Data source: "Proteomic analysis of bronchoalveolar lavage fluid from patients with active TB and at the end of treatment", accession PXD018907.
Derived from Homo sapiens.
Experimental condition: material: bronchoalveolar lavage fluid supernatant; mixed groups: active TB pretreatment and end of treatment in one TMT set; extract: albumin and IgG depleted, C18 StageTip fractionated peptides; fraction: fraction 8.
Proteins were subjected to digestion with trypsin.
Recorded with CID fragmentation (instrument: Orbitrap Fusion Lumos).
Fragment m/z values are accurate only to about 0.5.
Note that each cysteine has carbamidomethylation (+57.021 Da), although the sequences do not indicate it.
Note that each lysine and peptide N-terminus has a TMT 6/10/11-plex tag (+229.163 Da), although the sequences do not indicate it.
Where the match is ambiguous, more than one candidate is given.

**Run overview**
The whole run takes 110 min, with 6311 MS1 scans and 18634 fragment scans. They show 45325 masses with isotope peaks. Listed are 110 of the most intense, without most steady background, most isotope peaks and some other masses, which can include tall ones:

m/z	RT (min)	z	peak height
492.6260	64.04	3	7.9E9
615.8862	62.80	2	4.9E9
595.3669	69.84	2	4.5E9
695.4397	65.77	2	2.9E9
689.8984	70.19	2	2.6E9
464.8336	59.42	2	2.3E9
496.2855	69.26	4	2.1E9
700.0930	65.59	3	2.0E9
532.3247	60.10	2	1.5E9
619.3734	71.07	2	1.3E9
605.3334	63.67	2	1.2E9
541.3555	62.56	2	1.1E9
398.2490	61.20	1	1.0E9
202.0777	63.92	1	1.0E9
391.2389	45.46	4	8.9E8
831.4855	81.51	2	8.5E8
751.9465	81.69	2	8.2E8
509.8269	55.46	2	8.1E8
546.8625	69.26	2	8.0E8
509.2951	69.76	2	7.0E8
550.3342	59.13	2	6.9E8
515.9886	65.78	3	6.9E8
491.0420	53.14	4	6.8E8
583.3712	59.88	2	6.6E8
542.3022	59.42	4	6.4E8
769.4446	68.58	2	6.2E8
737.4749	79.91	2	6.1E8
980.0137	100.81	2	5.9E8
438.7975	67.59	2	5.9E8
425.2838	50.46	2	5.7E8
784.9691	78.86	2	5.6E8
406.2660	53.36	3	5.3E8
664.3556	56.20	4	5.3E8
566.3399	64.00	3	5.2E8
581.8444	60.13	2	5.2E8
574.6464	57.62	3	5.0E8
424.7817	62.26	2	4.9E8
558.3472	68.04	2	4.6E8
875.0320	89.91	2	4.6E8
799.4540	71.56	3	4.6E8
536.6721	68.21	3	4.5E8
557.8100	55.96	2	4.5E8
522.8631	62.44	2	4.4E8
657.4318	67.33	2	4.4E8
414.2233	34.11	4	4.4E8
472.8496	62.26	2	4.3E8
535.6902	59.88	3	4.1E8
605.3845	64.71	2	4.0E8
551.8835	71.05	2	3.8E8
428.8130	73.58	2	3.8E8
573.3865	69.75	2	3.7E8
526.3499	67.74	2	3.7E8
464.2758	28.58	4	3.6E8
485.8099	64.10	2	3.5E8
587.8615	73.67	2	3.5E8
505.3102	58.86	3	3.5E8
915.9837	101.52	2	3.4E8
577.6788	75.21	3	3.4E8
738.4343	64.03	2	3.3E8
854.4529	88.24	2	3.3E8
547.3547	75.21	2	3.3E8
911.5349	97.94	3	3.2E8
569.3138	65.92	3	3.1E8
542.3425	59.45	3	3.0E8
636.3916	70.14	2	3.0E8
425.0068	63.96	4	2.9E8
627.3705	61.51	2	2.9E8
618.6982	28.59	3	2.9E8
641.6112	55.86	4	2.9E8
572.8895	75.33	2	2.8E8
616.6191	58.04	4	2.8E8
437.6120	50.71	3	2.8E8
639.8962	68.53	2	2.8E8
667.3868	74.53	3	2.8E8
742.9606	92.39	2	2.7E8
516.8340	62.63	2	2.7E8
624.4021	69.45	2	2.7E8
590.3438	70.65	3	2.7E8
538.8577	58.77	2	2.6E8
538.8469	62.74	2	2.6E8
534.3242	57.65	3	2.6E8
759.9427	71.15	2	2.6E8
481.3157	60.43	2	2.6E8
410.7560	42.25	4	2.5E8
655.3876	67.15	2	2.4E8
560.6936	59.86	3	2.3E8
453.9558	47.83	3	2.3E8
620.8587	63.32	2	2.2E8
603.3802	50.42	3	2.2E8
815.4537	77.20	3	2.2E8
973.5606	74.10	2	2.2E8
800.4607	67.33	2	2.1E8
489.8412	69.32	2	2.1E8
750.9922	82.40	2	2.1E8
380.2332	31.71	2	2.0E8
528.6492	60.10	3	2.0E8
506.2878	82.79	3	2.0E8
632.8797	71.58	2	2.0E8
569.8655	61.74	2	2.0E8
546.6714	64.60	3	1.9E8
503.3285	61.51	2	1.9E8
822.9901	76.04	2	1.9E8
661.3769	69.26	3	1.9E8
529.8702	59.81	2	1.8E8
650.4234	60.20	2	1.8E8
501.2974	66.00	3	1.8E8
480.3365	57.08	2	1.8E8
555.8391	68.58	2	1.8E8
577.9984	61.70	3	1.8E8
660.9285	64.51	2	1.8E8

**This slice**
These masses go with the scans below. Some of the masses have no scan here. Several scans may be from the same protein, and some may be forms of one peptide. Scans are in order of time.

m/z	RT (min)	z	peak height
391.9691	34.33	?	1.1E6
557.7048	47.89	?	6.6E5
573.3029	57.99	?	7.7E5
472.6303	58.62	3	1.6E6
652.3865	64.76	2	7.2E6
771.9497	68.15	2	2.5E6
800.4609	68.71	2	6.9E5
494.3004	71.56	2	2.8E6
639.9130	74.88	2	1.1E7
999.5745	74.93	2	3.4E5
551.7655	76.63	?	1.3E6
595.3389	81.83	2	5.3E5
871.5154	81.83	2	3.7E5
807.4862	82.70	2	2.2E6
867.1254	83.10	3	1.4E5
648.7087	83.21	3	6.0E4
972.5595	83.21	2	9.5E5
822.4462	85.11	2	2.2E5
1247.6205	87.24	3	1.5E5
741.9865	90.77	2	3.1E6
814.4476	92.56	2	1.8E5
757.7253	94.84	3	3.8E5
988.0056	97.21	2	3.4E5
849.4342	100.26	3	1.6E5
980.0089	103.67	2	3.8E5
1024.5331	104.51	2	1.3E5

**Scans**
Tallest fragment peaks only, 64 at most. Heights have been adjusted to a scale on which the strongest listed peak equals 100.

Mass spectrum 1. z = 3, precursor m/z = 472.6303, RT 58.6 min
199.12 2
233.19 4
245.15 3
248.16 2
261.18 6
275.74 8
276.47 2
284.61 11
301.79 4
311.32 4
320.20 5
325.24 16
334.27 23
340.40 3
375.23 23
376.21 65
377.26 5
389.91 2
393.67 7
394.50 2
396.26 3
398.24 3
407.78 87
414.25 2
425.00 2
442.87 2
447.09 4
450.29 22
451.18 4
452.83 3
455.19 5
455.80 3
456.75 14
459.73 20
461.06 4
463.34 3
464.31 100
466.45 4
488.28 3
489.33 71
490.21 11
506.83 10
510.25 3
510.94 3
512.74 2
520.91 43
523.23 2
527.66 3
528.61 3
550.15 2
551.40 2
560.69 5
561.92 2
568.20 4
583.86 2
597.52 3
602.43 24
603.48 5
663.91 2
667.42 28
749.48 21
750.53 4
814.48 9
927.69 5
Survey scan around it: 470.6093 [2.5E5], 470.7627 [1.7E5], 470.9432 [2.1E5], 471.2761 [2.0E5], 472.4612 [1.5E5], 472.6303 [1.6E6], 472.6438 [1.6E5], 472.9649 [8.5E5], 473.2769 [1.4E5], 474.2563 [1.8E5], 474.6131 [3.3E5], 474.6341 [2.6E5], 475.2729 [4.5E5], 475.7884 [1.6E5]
Peak labels: 376.21 -> y1 +K | 489.33 -> y2 +I | 602.43 -> y3 +L | 749.48 -> y4 +F | 375.23 -> y4++ | 568.20 -> b3 +HNS | 284.61 -> b3++ | 667.42 -> b4 +V | 334.27 -> b4++ | 814.48 -> b5 +F | 407.78 -> b5++ | 464.31 -> b6++ +L | 520.91 -> b7++ +I | 463.34 -> b2-H2O | 275.74 -> b3-H2O++ | 325.24 -> b4-H2O++ | 459.73 -> y6-NH3++ or y6-H2O++ | 377.26 -> y1 isotope | 490.21 -> y2 isotope | 603.48 -> y3 isotope | 750.53 -> y4 isotope
Sequences that fit: {"HNSVFLIK": 0.99}
Protein: Hemopexin (HPX, P02790)

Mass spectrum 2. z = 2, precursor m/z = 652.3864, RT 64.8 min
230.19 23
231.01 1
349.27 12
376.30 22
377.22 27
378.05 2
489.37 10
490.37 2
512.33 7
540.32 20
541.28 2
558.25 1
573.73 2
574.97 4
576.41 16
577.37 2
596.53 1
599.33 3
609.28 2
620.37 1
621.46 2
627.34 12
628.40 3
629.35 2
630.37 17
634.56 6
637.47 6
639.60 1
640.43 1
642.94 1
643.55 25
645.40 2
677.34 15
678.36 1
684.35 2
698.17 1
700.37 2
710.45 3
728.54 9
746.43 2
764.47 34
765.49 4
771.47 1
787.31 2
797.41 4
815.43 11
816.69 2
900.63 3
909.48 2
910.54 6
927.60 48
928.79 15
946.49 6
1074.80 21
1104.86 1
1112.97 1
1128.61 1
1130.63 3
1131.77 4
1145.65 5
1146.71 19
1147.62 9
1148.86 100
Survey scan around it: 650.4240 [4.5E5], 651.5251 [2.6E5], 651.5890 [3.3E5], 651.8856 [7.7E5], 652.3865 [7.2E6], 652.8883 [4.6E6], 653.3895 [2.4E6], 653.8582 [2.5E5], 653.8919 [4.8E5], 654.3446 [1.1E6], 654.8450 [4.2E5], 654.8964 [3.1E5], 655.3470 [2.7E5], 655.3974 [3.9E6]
Peak labels: 376.30 -> y1 +K | 489.37 -> y2 +L | 576.41 -> y3 +S | 677.34 -> y4 +T | 764.47 -> y5 +S | 927.60 -> y6 +Y | 377.22 -> b1 +F | 540.32 -> b2 +Y | 627.34 -> b3 +S | 728.54 -> b4 +T | 815.43 -> b5 +S | 746.43 -> y5-H2O | 710.45 -> b4-H2O | 797.41 -> b5-H2O | 349.27 -> a1 | 512.33 -> a2 | 599.33 -> a3 | 700.37 -> a4 | 643.55 -> prec-H2O++ | 378.05 -> b1 isotope | 490.37 -> y2 isotope | 541.28 -> b2 isotope | 577.37 -> y3 isotope | 628.40 -> b3 isotope | 678.36 -> y4 isotope | 765.49 -> y5 isotope | 928.79 -> y6 isotope
Sequences that fit: {"FYSTSLK": 0.99}
Protein: Immunoglobulin heavy variable 2-70D (IGHV2-70D, A0A0C4DH43)

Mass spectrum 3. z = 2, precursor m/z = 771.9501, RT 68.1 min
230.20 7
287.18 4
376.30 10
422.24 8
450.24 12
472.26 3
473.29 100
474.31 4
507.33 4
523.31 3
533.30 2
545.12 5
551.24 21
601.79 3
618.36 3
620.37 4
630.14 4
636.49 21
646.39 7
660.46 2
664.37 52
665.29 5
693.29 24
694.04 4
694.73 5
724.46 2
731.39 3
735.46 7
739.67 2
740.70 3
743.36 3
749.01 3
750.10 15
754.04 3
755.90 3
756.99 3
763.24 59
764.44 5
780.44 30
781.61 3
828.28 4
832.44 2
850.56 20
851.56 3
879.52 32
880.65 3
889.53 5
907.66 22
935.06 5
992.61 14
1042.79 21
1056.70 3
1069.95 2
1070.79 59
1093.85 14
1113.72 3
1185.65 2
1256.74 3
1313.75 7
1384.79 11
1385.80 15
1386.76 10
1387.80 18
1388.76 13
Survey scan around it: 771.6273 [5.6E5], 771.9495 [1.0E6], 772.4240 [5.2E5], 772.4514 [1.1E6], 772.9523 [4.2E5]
Peak labels: 376.30 -> y1 +K | 473.29 -> y2 +P | 636.49 -> y3 +Y | 693.29 -> y4 +G | 780.44 -> y5 +S | 879.52 -> y6 +V | 992.61 -> y7 +L | 1093.85 -> y8 +T | 1256.74 -> y9 +Y | 287.18 -> b1 +G | 450.24 -> b2 +Y | 551.24 -> b3 +T | 664.37 -> b4 +L | 850.56 -> b6 +VS | 907.66 -> b7 +G | 1070.79 -> b8 +Y | 618.36 -> y3-H2O | 533.30 -> b3-H2O | 646.39 -> b4-H2O | 832.44 -> b6-H2O | 889.53 -> b7-H2O | 422.24 -> a2 | 523.31 -> a3 | 735.46 -> a5 | 763.24 -> prec-H2O++ | 474.31 -> y2 isotope | 665.29 -> b4 isotope | 781.61 -> y5 isotope | 851.56 -> b6 isotope | 880.65 -> y6 isotope
Sequences that fit: {"GYTLVSGYPK": 0.99}
Protein: Hemopexin (HPX, P02790)

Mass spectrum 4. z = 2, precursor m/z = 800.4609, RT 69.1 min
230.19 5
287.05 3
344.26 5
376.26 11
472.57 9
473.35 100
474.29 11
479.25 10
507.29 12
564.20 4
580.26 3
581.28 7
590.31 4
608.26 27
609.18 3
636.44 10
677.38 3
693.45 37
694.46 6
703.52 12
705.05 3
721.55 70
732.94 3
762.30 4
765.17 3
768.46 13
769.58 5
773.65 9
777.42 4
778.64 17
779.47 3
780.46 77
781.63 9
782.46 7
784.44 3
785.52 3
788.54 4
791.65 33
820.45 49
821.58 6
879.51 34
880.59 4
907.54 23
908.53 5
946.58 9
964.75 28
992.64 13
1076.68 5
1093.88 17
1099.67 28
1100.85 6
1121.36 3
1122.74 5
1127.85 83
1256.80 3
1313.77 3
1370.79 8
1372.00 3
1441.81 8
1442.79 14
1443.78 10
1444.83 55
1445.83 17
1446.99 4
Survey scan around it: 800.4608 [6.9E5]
Against scan 3, the neutral mass is about 57.02 Da heavier. Shared peaks include that scan's y1, y2, y3, y4, y5, y6, y7 and y9. Moved by the same mass: that scan's b1 to 344.26 (b2 here), b2 to 507.29 (b3 here), b3 to 608.26 (b4 here), b4 to 721.55 (b5 here), b6 to 907.54 (b7 here).
Peak labels: 376.26 -> y1 +K | 473.35 -> y2 +P | 636.44 -> y3 +Y | 693.45 -> y4 +G | 780.46 -> y5 +S | 879.51 -> y6 +V | 992.64 -> y7 +L | 1256.80 -> y9 +YT | 1313.77 -> y10 +G | 344.26 -> b2 +GG | 507.29 -> b3 +Y | 608.26 -> b4 +T | 721.55 -> b5 +L | 820.45 -> b6 +V | 907.54 -> b7 +S | 964.75 -> b8 +G | 1076.68 -> y8-NH3 | 590.31 -> b4-H2O | 703.52 -> b5-H2O | 946.58 -> b8-H2O | 479.25 -> a3 | 580.26 -> a4 | 1099.67 -> a9 | 791.65 -> prec-H2O++ | 474.29 -> y2 isotope | 609.18 -> b4 isotope | 694.46 -> y4 isotope | 781.63 -> y5 isotope | 821.58 -> b6 isotope | 880.59 -> y6 isotope | 908.53 -> b7 isotope
Sequences that fit: {"GGYTLVSGYPK": 0.99}
Protein: Hemopexin (HPX, P02790)

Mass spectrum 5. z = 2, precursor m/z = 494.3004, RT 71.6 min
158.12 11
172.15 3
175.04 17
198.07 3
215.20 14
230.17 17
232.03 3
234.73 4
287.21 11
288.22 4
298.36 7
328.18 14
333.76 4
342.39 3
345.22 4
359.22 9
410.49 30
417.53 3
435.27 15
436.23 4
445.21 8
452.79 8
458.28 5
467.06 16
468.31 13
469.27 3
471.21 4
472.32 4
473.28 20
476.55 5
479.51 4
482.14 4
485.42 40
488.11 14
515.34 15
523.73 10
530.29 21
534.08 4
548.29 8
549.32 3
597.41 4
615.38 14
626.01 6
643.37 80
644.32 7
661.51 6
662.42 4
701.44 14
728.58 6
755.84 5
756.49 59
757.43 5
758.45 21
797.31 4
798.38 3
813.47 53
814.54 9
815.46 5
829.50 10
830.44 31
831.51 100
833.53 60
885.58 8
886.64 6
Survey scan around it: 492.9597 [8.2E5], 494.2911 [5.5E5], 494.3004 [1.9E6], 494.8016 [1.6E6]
Peak labels: 175.04 -> y1 +R | 232.03 -> y2 +G | 345.22 -> y3 +L | 458.28 -> y4 +L | 515.34 -> y5 +G | 701.44 -> y6 +W | 287.21 -> b1 +G | 473.28 -> b2 +W | 530.29 -> b3 +G | 643.37 -> b4 +L | 756.49 -> b5 +L | 813.47 -> b6 +G | 158.12 -> y1-NH3 | 215.20 -> y2-NH3 | 328.18 -> y3-NH3 | 445.21 -> a2 | 615.38 -> a4 | 485.42 -> prec-H2O++ | 644.32 -> b4 isotope | 757.43 -> b5 isotope | 814.54 -> b6 isotope
Sequences that fit: {"GWGLLGR": 0.99}
Protein: Neutrophil elastase (ELANE, P08246)

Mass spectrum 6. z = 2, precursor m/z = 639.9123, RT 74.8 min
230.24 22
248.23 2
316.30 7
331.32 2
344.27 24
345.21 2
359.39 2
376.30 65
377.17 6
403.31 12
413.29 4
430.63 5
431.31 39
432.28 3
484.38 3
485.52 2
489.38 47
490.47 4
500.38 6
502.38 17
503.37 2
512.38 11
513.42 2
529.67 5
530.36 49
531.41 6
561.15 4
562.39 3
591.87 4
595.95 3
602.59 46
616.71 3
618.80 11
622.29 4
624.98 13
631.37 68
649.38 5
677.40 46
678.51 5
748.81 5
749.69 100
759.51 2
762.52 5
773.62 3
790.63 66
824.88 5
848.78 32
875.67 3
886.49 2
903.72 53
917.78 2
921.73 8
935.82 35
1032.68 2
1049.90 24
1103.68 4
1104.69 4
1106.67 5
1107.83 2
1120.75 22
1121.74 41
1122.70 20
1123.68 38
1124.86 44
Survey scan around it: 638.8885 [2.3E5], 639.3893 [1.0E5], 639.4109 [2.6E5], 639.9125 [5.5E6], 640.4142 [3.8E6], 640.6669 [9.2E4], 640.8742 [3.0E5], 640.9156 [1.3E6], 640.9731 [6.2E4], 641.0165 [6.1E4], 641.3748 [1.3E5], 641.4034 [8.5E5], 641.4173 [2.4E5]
Against scan 1, the neutral mass is about 137.06 Da lighter. Recurring here: scan 1's y1, y2, y3 and y4. Moved by the same mass: scan 1's b3 to 431.31 (b2 here), b4 to 530.36 (b3 here), b5 to 677.40 (b4 here).
Peak labels: 376.30 -> y1 +K | 489.38 -> y2 +I | 602.59 -> y3 +L | 749.69 -> y4 +F | 848.78 -> y5 +V | 935.82 -> y6 +S | 344.27 -> b1 +N | 431.31 -> b2 +S | 530.36 -> b3 +V | 677.40 -> b4 +F | 790.63 -> b5 +L | 903.72 -> b6 +I | 359.39 -> y1-NH3 | 917.78 -> y6-H2O | 413.29 -> b2-H2O | 512.38 -> b3-H2O | 773.62 -> b5-NH3 | 886.49 -> b6-NH3 | 316.30 -> a1 | 403.31 -> a2 | 502.38 -> a3 | 762.52 -> a5 | 875.67 -> a6 | 631.37 -> prec-H2O++ | 377.17 -> y1 isotope | 432.28 -> b2 isotope | 490.47 -> y2 isotope | 531.41 -> b3 isotope | 678.51 -> b4 isotope
Sequences that fit: {"NSVFLIK": 0.99}
Protein: Hemopexin (HPX, P02790)

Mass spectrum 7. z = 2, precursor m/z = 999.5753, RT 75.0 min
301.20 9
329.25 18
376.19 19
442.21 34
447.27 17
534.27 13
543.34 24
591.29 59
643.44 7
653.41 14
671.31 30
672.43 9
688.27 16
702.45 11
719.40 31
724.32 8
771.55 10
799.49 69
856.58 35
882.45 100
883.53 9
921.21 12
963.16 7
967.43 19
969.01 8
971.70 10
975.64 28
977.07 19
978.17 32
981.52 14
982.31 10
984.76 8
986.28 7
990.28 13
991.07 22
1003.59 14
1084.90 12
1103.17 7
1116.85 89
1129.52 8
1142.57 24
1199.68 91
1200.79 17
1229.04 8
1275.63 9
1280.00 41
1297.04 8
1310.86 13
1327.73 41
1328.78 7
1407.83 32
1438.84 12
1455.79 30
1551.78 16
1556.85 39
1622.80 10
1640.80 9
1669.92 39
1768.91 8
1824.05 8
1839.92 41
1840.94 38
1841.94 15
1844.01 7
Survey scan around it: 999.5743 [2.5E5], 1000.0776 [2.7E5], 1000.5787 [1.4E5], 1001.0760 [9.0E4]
Peak labels: 376.19 -> y1 +K | 447.27 -> y2 +A | 534.27 -> y3 +S | 591.29 -> y4 +G | 719.40 -> y5 +Q | 882.45 -> y6 +Y | 1142.57 -> y8 +FI | 1199.68 -> y9 +G | 1327.73 -> y10 +Q | 1455.79 -> y11 +Q | 1556.85 -> y12 +T | 1669.92 -> y13 +L | 329.25 -> b1 +V | 442.21 -> b2 +L | 543.34 -> b3 +T | 671.31 -> b4 +Q | 799.49 -> b5 +Q | 856.58 -> b6 +G | 1003.59 -> b7 +F | 1116.85 -> b8 +I | 1407.83 -> b10 +YQ | 1551.78 -> b12 +GS | 1622.80 -> b13 +A | 702.45 -> y5-NH3 | 1438.84 -> y11-NH3 | 653.41 -> b4-H2O | 301.20 -> a1 | 643.44 -> a4 | 771.55 -> a5 | 672.43 -> b4 isotope | 883.53 -> y6 isotope | 1200.79 -> y9 isotope | 1328.78 -> y10 isotope
Sequences that fit: {"VLTQQGFIYQGSAK": 0.99}
Protein: Protein-glutamine gamma-glutamyltransferase 2 (TGM2, P21980)

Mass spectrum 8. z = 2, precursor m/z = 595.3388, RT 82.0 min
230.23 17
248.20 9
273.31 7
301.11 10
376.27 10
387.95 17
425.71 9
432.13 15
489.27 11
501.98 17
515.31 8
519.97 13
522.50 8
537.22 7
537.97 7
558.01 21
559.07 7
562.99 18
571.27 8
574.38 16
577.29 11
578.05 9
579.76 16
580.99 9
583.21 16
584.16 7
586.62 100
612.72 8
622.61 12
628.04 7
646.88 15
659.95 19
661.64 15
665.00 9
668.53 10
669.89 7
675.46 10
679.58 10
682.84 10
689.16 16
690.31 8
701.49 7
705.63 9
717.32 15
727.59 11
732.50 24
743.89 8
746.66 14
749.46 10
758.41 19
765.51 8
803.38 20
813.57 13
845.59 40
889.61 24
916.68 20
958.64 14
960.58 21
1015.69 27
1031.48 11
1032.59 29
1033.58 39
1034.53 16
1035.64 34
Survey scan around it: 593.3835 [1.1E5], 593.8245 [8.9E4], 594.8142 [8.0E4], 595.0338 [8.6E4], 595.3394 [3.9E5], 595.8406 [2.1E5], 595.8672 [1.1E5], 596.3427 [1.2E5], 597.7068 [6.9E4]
Compared with scan 5, this peptide measures about 202.08 Da heavier. Shared peaks include scan 5's y5 and y6. Shifted by that mass: that scan's b1 to 489.27 (b3 here), b2 to 675.46 (b4 here), b3 to 732.50 (b5 here), b4 to 845.59 (b6 here), b5 to 958.64 (b7 here).
Peak labels: 515.31 -> y5 | 701.49 -> y6 +W | 758.41 -> y7 +G | 889.61 -> y8 +M | 489.27 -> b3 +AMG | 675.46 -> b4 +W | 732.50 -> b5 +G | 845.59 -> b6 +L | 958.64 -> b7 +L | 1015.69 -> b8 +G | 273.31 -> a1 | 586.62 -> prec-H2O++
Sequences that fit: {"AMGWGLLGR": 0.99}
Protein: Neutrophil elastase (ELANE, P08246)

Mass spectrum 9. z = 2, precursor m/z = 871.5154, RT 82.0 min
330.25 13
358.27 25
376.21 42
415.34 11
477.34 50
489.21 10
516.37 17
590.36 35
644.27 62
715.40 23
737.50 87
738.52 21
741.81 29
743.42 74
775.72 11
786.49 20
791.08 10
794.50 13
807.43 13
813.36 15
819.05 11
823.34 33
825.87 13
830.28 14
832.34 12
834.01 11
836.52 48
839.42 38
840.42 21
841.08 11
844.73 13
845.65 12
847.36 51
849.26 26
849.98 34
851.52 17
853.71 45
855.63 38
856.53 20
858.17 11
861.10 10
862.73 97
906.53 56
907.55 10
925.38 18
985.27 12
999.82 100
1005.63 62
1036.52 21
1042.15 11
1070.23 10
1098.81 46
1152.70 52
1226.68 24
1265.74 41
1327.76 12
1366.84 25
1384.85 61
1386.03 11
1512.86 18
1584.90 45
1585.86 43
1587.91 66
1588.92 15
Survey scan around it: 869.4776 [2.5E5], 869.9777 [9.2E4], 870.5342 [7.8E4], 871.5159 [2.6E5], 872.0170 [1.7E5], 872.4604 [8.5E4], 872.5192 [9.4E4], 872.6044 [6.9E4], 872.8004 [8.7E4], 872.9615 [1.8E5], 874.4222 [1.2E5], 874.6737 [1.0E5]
Peak labels: 376.21 -> y1 +K | 477.34 -> y2 +T | 590.36 -> y3 +L | 737.50 -> y4 +F | 836.52 -> y5 +V | 999.82 -> y6 +Y | 1098.81 -> y7 +V | 1226.68 -> y8 +Q | 1327.76 -> y9 +T | 1384.85 -> y10 +G | 358.27 -> b1 +Q | 415.34 -> b2 +G | 516.37 -> b3 +T | 644.27 -> b4 +Q | 743.42 -> b5 +V | 906.53 -> b6 +Y | 1005.63 -> b7 +V | 1152.70 -> b8 +F | 1265.74 -> b9 +L | 330.25 -> a1 | 1366.84 -> b10 or y10-H2O | 862.73 -> prec-H2O++ | 738.52 -> y4 isotope | 907.55 -> b6 isotope | 1386.03 -> y10 isotope
Sequences that fit: {"QGTQVYVFLTK": 0.99}
Protein: Hemopexin (HPX, P02790)

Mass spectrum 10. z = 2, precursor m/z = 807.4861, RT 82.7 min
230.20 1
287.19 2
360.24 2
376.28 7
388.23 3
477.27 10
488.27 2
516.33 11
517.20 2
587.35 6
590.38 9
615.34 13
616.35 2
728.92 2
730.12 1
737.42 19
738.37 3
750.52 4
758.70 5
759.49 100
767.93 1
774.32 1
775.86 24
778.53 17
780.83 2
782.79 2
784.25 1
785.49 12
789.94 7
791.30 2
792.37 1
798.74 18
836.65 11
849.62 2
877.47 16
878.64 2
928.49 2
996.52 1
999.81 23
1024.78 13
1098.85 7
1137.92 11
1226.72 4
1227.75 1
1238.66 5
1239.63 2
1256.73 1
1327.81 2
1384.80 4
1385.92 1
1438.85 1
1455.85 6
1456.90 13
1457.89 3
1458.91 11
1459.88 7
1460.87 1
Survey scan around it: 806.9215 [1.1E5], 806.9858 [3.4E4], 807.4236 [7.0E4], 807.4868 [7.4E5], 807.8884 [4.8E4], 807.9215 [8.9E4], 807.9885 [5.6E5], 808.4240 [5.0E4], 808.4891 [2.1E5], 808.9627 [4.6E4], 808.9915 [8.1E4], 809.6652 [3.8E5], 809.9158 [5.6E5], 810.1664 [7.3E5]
Against scan 9, the neutral mass is about 128.06 Da lighter. Shared peaks include scan 9's y1, y2, y3, y4, y5, y6, y7 and y8. Moved by the same mass: scan 9's b3 to 388.23 (b2 here), b4 to 516.33 (b3 here), b5 to 615.34 (b4 here), b6 to 778.53 (b5 here), b7 to 877.47 (b6 here).
Peak labels: 376.28 -> y1 +K | 477.27 -> y2 +T | 590.38 -> y3 +L | 737.42 -> y4 +F | 836.65 -> y5 +V | 999.81 -> y6 +Y | 1098.85 -> y7 +V | 1226.72 -> y8 +Q | 388.23 -> b2 +GT | 516.33 -> b3 +Q | 615.34 -> b4 +V | 778.53 -> b5 +Y | 877.47 -> b6 +V | 1024.78 -> b7 +F | 1137.92 -> b8 +L | 1238.66 -> b9 +T | 488.27 -> a3 | 587.35 -> a4 | 750.52 -> a5 | 849.62 -> a6 | 798.74 -> prec-H2O++ | 517.20 -> b3 isotope | 616.35 -> b4 isotope | 738.37 -> y4 isotope | 878.64 -> b6 isotope | 1227.75 -> y8 isotope | 1239.63 -> b9 isotope
Sequences that fit: {"GTQVYVFLTK": 0.99}
Protein: Hemopexin (HPX, P02790)

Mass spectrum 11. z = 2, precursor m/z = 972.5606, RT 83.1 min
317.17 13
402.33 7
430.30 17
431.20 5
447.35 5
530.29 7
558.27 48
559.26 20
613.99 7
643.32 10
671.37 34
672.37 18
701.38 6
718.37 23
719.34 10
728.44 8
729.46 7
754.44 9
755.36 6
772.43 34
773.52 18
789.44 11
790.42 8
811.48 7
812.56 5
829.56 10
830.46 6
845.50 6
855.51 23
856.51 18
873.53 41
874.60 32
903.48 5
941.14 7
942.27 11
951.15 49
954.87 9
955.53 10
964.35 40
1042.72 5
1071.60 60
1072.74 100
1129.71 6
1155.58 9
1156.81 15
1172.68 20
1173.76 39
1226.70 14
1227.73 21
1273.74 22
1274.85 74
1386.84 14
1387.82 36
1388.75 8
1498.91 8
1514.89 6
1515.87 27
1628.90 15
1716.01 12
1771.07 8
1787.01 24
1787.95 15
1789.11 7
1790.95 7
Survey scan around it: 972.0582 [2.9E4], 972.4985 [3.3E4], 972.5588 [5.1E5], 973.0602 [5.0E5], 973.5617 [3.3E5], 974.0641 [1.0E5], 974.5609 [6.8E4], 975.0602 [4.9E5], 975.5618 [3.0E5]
Peak labels: 718.37 -> y6 | 789.44 -> y7 +A | 903.48 -> y8 +N | 1071.60 -> y10 +PA | 1172.68 -> y11 +T | 1273.74 -> y12 +T | 1386.84 -> y13 +L | 1514.89 -> y14 +Q | 317.17 -> b1 +S | 430.30 -> b2 +L | 558.27 -> b3 +Q | 671.37 -> b4 +L | 772.43 -> b5 +T | 873.53 -> b6 +T | 1226.70 -> b10 | 701.38 -> y6-NH3 | 754.44 -> b5-H2O | 855.51 -> b6-H2O | 402.33 -> a2 | 530.29 -> a3 | 845.50 -> a6 | 1155.58 -> b9 or y11-NH3 | 431.20 -> b2 isotope | 559.26 -> b3 isotope | 672.37 -> b4 isotope | 719.34 -> y6 isotope | 773.52 -> b5 isotope
Sequences that fit: {"SLQLTTPANAPIGLYR": 0.99}
Protein: Protein-glutamine gamma-glutamyltransferase 2 (TGM2, P21980)

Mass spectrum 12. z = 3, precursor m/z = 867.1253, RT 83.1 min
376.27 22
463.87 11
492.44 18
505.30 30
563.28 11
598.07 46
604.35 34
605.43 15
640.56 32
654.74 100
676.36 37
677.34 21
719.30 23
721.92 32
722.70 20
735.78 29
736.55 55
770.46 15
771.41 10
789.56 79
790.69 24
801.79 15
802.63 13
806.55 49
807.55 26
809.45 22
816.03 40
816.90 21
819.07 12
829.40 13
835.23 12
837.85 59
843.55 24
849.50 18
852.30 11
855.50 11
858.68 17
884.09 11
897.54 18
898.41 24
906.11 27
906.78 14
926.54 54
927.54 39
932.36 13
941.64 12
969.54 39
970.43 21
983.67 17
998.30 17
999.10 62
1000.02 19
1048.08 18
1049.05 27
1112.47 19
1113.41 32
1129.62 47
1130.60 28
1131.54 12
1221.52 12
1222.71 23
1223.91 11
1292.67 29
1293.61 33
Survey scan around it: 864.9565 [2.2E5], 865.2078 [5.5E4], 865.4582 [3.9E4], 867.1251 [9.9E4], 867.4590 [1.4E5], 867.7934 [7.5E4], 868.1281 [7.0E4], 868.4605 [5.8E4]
Peak labels: 376.27 -> y1 +K | 505.30 -> y2 +E | 604.35 -> y3 +V | 719.30 -> y4 +D | 806.55 -> y5 +S | 969.54 -> y6 +Y | 1129.62 -> y7 +C | 1292.67 -> y8 +Y | 837.85 -> y12++ | 906.11 -> y13++ +H | 563.28 -> b3 +GLY | 676.36 -> b4 +L | 789.56 -> b5 +I | 926.54 -> b6 +H | 463.87 -> b6++ | 983.67 -> b7 +G | 492.44 -> b7++ | 598.07 -> b9++ +PN | 654.74 -> b10++ +L | 816.03 -> b12++ +YC | 1048.08 -> b16++ | 1112.47 -> b17++ or y7-NH3 | 605.43 -> y3 isotope | 677.34 -> b4 isotope | 790.69 -> b5 isotope | 807.55 -> y5 isotope | 927.54 -> b6 isotope | 970.43 -> y6 isotope | 1130.60 -> y7 isotope
Sequences that fit: {"GLYLIHGPNLYCYSDVEK": 0.99}
Protein: Hemopexin (HPX, P02790)

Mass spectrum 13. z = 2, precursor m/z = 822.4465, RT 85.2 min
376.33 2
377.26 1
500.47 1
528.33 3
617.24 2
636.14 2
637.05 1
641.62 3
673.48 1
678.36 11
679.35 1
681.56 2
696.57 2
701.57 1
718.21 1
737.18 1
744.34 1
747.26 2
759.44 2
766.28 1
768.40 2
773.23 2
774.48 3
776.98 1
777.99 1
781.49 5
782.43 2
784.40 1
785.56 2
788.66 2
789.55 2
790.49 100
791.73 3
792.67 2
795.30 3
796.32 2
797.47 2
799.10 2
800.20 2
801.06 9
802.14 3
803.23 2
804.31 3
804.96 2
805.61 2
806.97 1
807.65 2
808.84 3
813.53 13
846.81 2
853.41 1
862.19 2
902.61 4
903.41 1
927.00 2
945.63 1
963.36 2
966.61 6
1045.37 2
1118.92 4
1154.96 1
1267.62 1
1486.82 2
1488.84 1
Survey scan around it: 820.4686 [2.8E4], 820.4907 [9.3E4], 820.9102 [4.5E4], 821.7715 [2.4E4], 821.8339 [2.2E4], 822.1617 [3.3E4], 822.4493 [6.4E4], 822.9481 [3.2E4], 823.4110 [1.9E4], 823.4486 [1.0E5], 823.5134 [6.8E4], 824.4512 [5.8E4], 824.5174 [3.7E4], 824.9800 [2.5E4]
Peak labels: 376.33 -> y1 +K | 966.61 -> y7 | 678.36 -> b3 +FWD | 813.53 -> prec-H2O++ | 679.35 -> b3 isotope
Sequences that fit: {"FWDLATGTM(+15.99)K": 0.75}
Protein: Hemopexin (HPX, P02790), if the peptide is right

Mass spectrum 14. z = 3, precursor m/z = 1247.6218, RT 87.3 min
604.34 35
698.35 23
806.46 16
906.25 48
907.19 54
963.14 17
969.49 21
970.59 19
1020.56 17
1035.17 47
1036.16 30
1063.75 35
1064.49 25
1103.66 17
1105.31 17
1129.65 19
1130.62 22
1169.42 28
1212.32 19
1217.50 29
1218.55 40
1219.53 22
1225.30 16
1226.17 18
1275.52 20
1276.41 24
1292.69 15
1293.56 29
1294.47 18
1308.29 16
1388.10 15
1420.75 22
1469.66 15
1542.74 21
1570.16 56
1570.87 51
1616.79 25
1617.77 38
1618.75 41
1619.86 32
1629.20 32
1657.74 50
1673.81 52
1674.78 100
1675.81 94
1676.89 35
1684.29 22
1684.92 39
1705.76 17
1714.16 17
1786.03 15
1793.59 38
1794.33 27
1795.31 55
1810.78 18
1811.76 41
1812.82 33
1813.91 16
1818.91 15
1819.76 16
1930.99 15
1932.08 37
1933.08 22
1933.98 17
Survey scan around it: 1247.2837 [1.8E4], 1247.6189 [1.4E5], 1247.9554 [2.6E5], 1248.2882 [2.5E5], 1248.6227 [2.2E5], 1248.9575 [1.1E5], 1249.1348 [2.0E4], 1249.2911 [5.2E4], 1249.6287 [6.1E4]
Relative to scan 12, this peptide measures about 1141.49 Da heavier. Shared peaks include that scan's y3, y5, y6, y7, y8 and y13++. Shifted by that mass: scan 12's b5 to 1930.99 (b17 here).
Peak labels: 604.34 -> y3 +VEK | 806.46 -> y5 +SD | 969.49 -> y6 +Y | 1129.65 -> y7 +C | 1292.69 -> y8 +Y | 1616.79 -> y11 +PNL | 1673.81 -> y12 +G | 1810.78 -> y13 +H | 906.25 -> y13++ | 698.35 -> b5 | 1103.66 -> b9 | 1217.50 -> b10 +N | 1930.99 -> b17 | 1275.52 -> y8-NH3 | 1469.66 -> y24-H2O++ | 1225.30 -> b22++ or y19-H2O++
Sequences that fit: {"SLGPNSCSANGPGLYLIHGPNLYCYSDVEK": 0.90}
Protein: Hemopexin (HPX, P02790)

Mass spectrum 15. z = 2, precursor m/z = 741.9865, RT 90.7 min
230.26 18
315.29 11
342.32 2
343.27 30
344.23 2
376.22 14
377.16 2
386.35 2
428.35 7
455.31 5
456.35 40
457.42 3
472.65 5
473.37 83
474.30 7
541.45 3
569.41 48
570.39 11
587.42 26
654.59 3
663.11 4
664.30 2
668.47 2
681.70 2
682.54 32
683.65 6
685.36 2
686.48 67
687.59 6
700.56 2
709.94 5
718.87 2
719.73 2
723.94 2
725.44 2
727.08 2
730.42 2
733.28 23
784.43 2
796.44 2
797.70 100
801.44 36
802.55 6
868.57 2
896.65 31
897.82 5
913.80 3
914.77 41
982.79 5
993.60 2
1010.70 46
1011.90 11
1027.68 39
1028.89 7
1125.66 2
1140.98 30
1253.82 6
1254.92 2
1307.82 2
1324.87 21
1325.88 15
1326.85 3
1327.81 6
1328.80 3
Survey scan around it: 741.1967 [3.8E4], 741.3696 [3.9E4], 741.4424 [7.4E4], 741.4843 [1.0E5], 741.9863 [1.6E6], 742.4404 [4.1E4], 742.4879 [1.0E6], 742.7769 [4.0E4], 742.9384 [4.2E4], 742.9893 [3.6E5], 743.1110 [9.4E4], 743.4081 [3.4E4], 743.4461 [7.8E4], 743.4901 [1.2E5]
Peak labels: 376.22 -> y1 +K | 473.37 -> y2 +P | 587.42 -> y3 +N | 686.48 -> y4 +V | 801.44 -> y5 +D | 914.77 -> y6 +L | 1027.68 -> y7 +L | 1140.98 -> y8 +I | 343.27 -> b1 +L | 456.35 -> b2 +I | 569.41 -> b3 +L | 682.54 -> b4 +L | 797.70 -> b5 +D | 896.65 -> b6 +V | 1010.70 -> b7 +N | 455.31 -> y2-H2O | 315.29 -> a1 | 428.35 -> a2 | 541.45 -> a3 | 654.59 -> a4 | 868.57 -> a6 | 733.28 -> prec-H2O++ | 377.16 -> y1 isotope | 457.42 -> b2 isotope | 474.30 -> y2 isotope | 683.65 -> b4 isotope | 687.59 -> y4 isotope | 802.55 -> y5 isotope | 897.82 -> b6 isotope
Sequences that fit: {"LILLDVNPK": 0.99}
Protein: Protein-glutamine gamma-glutamyltransferase 2 (TGM2, P21980)

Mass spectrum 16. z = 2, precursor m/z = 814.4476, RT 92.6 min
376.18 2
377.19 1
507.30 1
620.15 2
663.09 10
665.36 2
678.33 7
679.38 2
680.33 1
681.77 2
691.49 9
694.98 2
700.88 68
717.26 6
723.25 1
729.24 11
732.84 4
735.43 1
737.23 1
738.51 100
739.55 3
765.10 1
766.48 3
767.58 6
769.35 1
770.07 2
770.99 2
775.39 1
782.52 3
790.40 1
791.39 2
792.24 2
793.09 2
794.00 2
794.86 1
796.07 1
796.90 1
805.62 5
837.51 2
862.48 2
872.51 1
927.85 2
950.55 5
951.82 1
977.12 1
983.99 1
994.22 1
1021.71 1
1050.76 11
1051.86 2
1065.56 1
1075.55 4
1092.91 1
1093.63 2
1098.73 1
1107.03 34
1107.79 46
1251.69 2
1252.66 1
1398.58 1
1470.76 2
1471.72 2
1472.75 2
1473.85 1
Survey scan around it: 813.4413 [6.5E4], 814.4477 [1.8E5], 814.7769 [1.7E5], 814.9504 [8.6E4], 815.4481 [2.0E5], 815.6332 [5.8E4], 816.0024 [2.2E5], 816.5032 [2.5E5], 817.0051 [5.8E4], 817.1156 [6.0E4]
Peak labels: 766.48 -> y5 | 950.55 -> y7 +LA | 1251.69 -> y9 +WD | 678.33 -> b3 +FWD | 862.48 -> b5 +LA | 805.62 -> prec-H2O++ | 679.38 -> b3 isotope
Sequences that fit: {"FWDLATGTMK": 0.90}
Protein: Hemopexin (HPX, P02790)

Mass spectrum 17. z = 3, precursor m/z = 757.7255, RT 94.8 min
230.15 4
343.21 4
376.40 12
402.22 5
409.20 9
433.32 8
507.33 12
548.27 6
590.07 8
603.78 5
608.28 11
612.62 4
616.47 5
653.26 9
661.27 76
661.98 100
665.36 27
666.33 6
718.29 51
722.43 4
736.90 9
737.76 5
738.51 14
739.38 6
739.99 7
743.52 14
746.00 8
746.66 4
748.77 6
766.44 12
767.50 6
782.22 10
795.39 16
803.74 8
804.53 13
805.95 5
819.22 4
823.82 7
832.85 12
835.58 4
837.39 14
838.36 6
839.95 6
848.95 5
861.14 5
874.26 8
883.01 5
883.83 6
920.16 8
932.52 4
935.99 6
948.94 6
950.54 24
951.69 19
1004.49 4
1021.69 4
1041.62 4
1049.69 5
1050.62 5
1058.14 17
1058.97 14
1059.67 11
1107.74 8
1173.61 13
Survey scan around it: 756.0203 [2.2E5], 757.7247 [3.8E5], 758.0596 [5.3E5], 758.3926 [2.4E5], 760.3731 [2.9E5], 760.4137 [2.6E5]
Peak labels: 376.40 -> y1 +K | 507.33 -> y2 +M | 608.28 -> y3 +T | 665.36 -> y4 +G | 766.44 -> y5 +T | 837.39 -> y6 +A | 950.54 -> y7 +L | 402.22 -> b2 +GD | 603.78 -> b7++ | 661.27 -> b8++ +D | 718.29 -> b9++ +L | 803.74 -> b11++ +AT | 832.85 -> b12++ +G | 883.01 -> b13++ +T | 932.52 -> y7-H2O | 795.39 -> b11-NH3++ or b11-H2O++ | 666.33 -> y4 isotope | 767.50 -> y5 isotope | 838.36 -> y6 isotope | 951.69 -> y7 isotope
Sequences that fit: {"GDREWFWDLATGTMK": 0.99}
Protein: Hemopexin (HPX, P02790)

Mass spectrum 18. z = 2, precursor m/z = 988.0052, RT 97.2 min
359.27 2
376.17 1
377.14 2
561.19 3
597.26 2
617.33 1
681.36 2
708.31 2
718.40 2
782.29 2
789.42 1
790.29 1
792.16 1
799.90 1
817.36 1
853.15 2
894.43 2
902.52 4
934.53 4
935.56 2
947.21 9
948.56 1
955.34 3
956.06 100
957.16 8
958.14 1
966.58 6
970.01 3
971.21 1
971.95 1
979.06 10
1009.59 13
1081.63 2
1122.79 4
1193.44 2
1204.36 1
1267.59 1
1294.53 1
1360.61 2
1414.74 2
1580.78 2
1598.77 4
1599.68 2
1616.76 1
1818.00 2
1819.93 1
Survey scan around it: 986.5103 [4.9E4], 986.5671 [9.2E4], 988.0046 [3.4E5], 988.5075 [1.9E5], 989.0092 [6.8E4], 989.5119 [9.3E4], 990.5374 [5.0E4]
Peak labels: 681.36 -> y4 | 966.58 -> y7 +LAT | 561.19 -> b2 +EW(+15.99) | 894.43 -> b4 +FW | 1009.59 -> b5 +D | 1122.79 -> b6 +L | 1193.44 -> b7 +A | 1598.77 -> y11-H2O | 979.06 -> prec-H2O++
Sequences that fit: {"EW(+15.99)FWDLATGTM(+15.99)K": 0.90}
Protein: Hemopexin (HPX, P02790)

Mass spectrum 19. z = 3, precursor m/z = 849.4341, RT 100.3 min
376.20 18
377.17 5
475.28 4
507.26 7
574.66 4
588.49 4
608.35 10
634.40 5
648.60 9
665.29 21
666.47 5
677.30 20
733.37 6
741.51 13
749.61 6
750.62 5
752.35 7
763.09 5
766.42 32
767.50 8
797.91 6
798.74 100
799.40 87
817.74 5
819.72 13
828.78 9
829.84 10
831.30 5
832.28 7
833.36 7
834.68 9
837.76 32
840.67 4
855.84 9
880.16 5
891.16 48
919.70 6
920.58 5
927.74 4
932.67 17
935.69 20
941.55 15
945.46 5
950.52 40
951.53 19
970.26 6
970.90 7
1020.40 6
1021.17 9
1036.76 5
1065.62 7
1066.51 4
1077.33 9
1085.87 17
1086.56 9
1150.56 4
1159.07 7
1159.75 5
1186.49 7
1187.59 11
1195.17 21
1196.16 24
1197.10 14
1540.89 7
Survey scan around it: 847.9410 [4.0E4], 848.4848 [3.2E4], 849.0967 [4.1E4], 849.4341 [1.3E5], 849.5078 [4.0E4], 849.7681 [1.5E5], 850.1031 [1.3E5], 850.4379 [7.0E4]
Relative to scan 17, the neutral mass is about 275.13 Da heavier. Recurring here: that scan's y1, y2, y3, y4, y5 and y7. Moved by the same mass, divided by the ion's charge: that scan's b2 to 677.30 (b4 here), b7++ to 741.51 (b9++ here), b8++ to 798.74 (b10++ here), b9++ to 855.84 (b11++ here), b11++ to 941.55 (b13++ here).
Peak labels: 376.20 -> y1 +K | 507.26 -> y2 +M | 608.35 -> y3 +T | 665.29 -> y4 +G | 766.42 -> y5 +T | 950.52 -> y7 +LA | 1065.62 -> y8 +D | 935.69 -> y13++ | 677.30 -> b4 | 574.66 -> b7++ +REW | 648.60 -> b8++ +F | 741.51 -> b9++ +W | 798.74 -> b10++ +D | 855.84 -> b11++ +L | 891.16 -> b12++ +A | 941.55 -> b13++ +T | 1020.40 -> b15++ +GT | 945.46 -> b6-NH3 | 932.67 -> b13-H2O++ | 1085.87 -> b16++ or y16++ | 666.47 -> y4 isotope | 767.50 -> y5 isotope | 951.53 -> y7 isotope | 1066.51 -> y8 isotope
Sequences that fit: {"FQGDREWFWDLATGTMK": 0.99}
Protein: Hemopexin (HPX, P02790)

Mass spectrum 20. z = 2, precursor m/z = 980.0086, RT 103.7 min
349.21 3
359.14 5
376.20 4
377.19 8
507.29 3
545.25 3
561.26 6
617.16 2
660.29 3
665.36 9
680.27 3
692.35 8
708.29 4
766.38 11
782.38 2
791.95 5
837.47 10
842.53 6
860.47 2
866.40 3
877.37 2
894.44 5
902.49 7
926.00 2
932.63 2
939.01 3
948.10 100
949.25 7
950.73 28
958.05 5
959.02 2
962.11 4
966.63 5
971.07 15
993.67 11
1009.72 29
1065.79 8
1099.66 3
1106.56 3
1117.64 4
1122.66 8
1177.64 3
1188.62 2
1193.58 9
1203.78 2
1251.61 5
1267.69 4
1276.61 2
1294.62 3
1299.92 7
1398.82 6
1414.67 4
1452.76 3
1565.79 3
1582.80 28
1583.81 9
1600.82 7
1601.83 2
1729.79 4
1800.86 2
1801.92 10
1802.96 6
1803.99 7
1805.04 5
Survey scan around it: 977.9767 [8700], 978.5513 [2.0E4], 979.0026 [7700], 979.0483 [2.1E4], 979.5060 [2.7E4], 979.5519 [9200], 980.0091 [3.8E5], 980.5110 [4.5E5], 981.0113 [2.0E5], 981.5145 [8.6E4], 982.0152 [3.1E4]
Peak labels: 376.20 -> y1 +K | 507.29 -> y2 +M | 665.36 -> y4 +GT | 766.38 -> y5 +T | 837.47 -> y6 +A | 950.73 -> y7 +L | 1065.79 -> y8 +D | 1267.69 -> y9 +W(+15.99) | 1414.67 -> y10 +F | 1600.82 -> y11 +W | 359.14 -> b1 +E | 545.25 -> b2 +W | 692.35 -> b3 +F | 894.44 -> b4 +W(+15.99) | 1009.72 -> b5 +D | 1122.66 -> b6 +L | 1193.58 -> b7 +A | 1294.62 -> b8 +T | 1452.76 -> b10 +GT | 932.63 -> y7-H2O | 1582.80 -> y11-H2O | 1276.61 -> b8-H2O | 1565.79 -> b11-H2O | 866.40 -> a4 | 971.07 -> prec-H2O++ | 1601.83 -> y11 isotope
Sequences that fit: {"EWFW(+15.99)DLATGTMK": 0.40, "EW(+15.99)FWDLATGTMK": 0.35}
Protein: Hemopexin (HPX, P02790), if the peptide is right

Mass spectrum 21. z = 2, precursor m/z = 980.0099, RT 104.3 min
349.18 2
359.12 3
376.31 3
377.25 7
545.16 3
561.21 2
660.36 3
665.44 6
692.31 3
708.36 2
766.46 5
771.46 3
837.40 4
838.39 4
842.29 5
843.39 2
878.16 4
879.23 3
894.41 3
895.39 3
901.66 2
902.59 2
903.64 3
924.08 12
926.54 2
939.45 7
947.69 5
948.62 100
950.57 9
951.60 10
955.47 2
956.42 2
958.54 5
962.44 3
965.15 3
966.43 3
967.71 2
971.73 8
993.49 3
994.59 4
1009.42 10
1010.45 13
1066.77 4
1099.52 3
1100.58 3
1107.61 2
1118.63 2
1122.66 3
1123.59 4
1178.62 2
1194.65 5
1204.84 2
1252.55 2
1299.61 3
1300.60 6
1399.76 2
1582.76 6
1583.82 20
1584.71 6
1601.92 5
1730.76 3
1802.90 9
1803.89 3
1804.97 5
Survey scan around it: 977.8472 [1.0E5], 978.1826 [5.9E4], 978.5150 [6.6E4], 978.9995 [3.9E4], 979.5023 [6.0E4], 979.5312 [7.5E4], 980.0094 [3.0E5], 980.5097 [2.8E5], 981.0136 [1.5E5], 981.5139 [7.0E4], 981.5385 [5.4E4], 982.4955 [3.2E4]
Peak labels: 376.31 -> y1 +K | 665.44 -> y4 +GTM | 766.46 -> y5 +T | 837.40 -> y6 +A | 950.57 -> y7 +L | 561.21 -> b2 +EW(+15.99) | 708.36 -> b3 +F | 894.41 -> b4 +W | 1009.42 -> b5 +D | 1122.66 -> b6 +L | 1582.76 -> y11-H2O | 1583.82 -> b11 or y11-NH3
Sequences that fit: {"EW(+15.99)FWDLATGTMK": 0.40, "EWFW(+15.99)DLATGTMK": 0.30}
Protein: Hemopexin (HPX, P02790), if the peptide is right

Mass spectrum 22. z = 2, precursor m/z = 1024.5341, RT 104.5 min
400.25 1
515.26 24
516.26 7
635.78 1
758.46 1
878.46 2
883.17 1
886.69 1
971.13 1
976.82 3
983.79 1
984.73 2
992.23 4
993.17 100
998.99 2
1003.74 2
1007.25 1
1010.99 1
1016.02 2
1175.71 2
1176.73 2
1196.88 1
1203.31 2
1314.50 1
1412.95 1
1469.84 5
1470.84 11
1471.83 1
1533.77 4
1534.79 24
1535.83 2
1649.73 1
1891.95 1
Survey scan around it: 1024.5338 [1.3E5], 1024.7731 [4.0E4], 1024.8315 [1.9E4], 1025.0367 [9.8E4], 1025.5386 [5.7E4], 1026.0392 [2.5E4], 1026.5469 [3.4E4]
Peak labels: 758.46 -> y7 | 400.25 -> b2 +LG | 515.26 -> b3 or y5
Sequences that fit: {"LGN(+0.98)GVQCLAM(+15.99)GWGLLGR": 0.45, "LGNGVQ(+0.98)CLAM(+15.99)GWGLLGR": 0.05}
Protein: Neutrophil elastase (ELANE, P08246), if the peptide is right

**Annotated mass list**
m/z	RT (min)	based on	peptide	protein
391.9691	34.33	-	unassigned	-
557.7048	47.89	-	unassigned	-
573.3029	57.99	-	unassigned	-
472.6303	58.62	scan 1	HNSVFLIK	HPX
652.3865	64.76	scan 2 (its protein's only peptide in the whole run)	FYSTSLK	IGHV2-70D (rests on one peptide)
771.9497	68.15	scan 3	GYTLVSGYPK	HPX
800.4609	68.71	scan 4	GGYTLVSGYPK	HPX
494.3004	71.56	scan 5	GWGLLGR	ELANE
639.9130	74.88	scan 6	NSVFLIK	HPX
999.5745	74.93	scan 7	VLTQQGFIYQGSAK	TGM2
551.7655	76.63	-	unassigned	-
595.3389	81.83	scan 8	AMGWGLLGR	ELANE
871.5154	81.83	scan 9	QGTQVYVFLTK	HPX
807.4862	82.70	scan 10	GTQVYVFLTK	HPX
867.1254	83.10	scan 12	GLYLIHGPNLYCYSDVEK	HPX
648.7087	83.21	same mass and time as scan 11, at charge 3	SLQLTTPANAPIGLYR	TGM2
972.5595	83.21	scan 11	SLQLTTPANAPIGLYR	TGM2
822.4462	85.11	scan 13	FWDLATGTM(+15.99)K (uncertain)	HPX, if the peptide is right
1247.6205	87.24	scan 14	SLGPNSCSANGPGLYLIHGPNLYCYSDVEK	HPX
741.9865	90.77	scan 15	LILLDVNPK	TGM2
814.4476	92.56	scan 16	FWDLATGTMK	HPX
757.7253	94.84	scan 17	GDREWFWDLATGTMK	HPX
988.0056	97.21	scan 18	EW(+15.99)FWDLATGTM(+15.99)K	HPX
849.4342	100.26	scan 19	FQGDREWFWDLATGTMK	HPX
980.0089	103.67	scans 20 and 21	EWFW(+15.99)DLATGTMK (only a guess)	HPX, if the peptide is right
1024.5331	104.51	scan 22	LGN(+0.98)GVQCLAM(+15.99)GWGLLGR (only a guess)	ELANE, if the peptide is right

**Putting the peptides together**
- Scans 1, 3, 4, 6, 9, 10, 12, 14, 16, 17, 18 and 19: 12 peptides of Hemopexin (HPX, P02790). These scans cover residues 105-112, 162-178, 322-343 and 412-441 of its 462 residues. Scans 13, 20 and 21 may belong here too.
- Scans 5 and 8: 2 peptides of Neutrophil elastase (ELANE, P08246). These scans cover residues 153-161 of its 267 residues. Scan 22 may belong here too.
- Scans 7, 11 and 15: 3 peptides of Protein-glutamine gamma-glutamyltransferase 2 (TGM2, P21980). These scans cover residues 101-116, 160-173 and 194-202 of its 687 residues.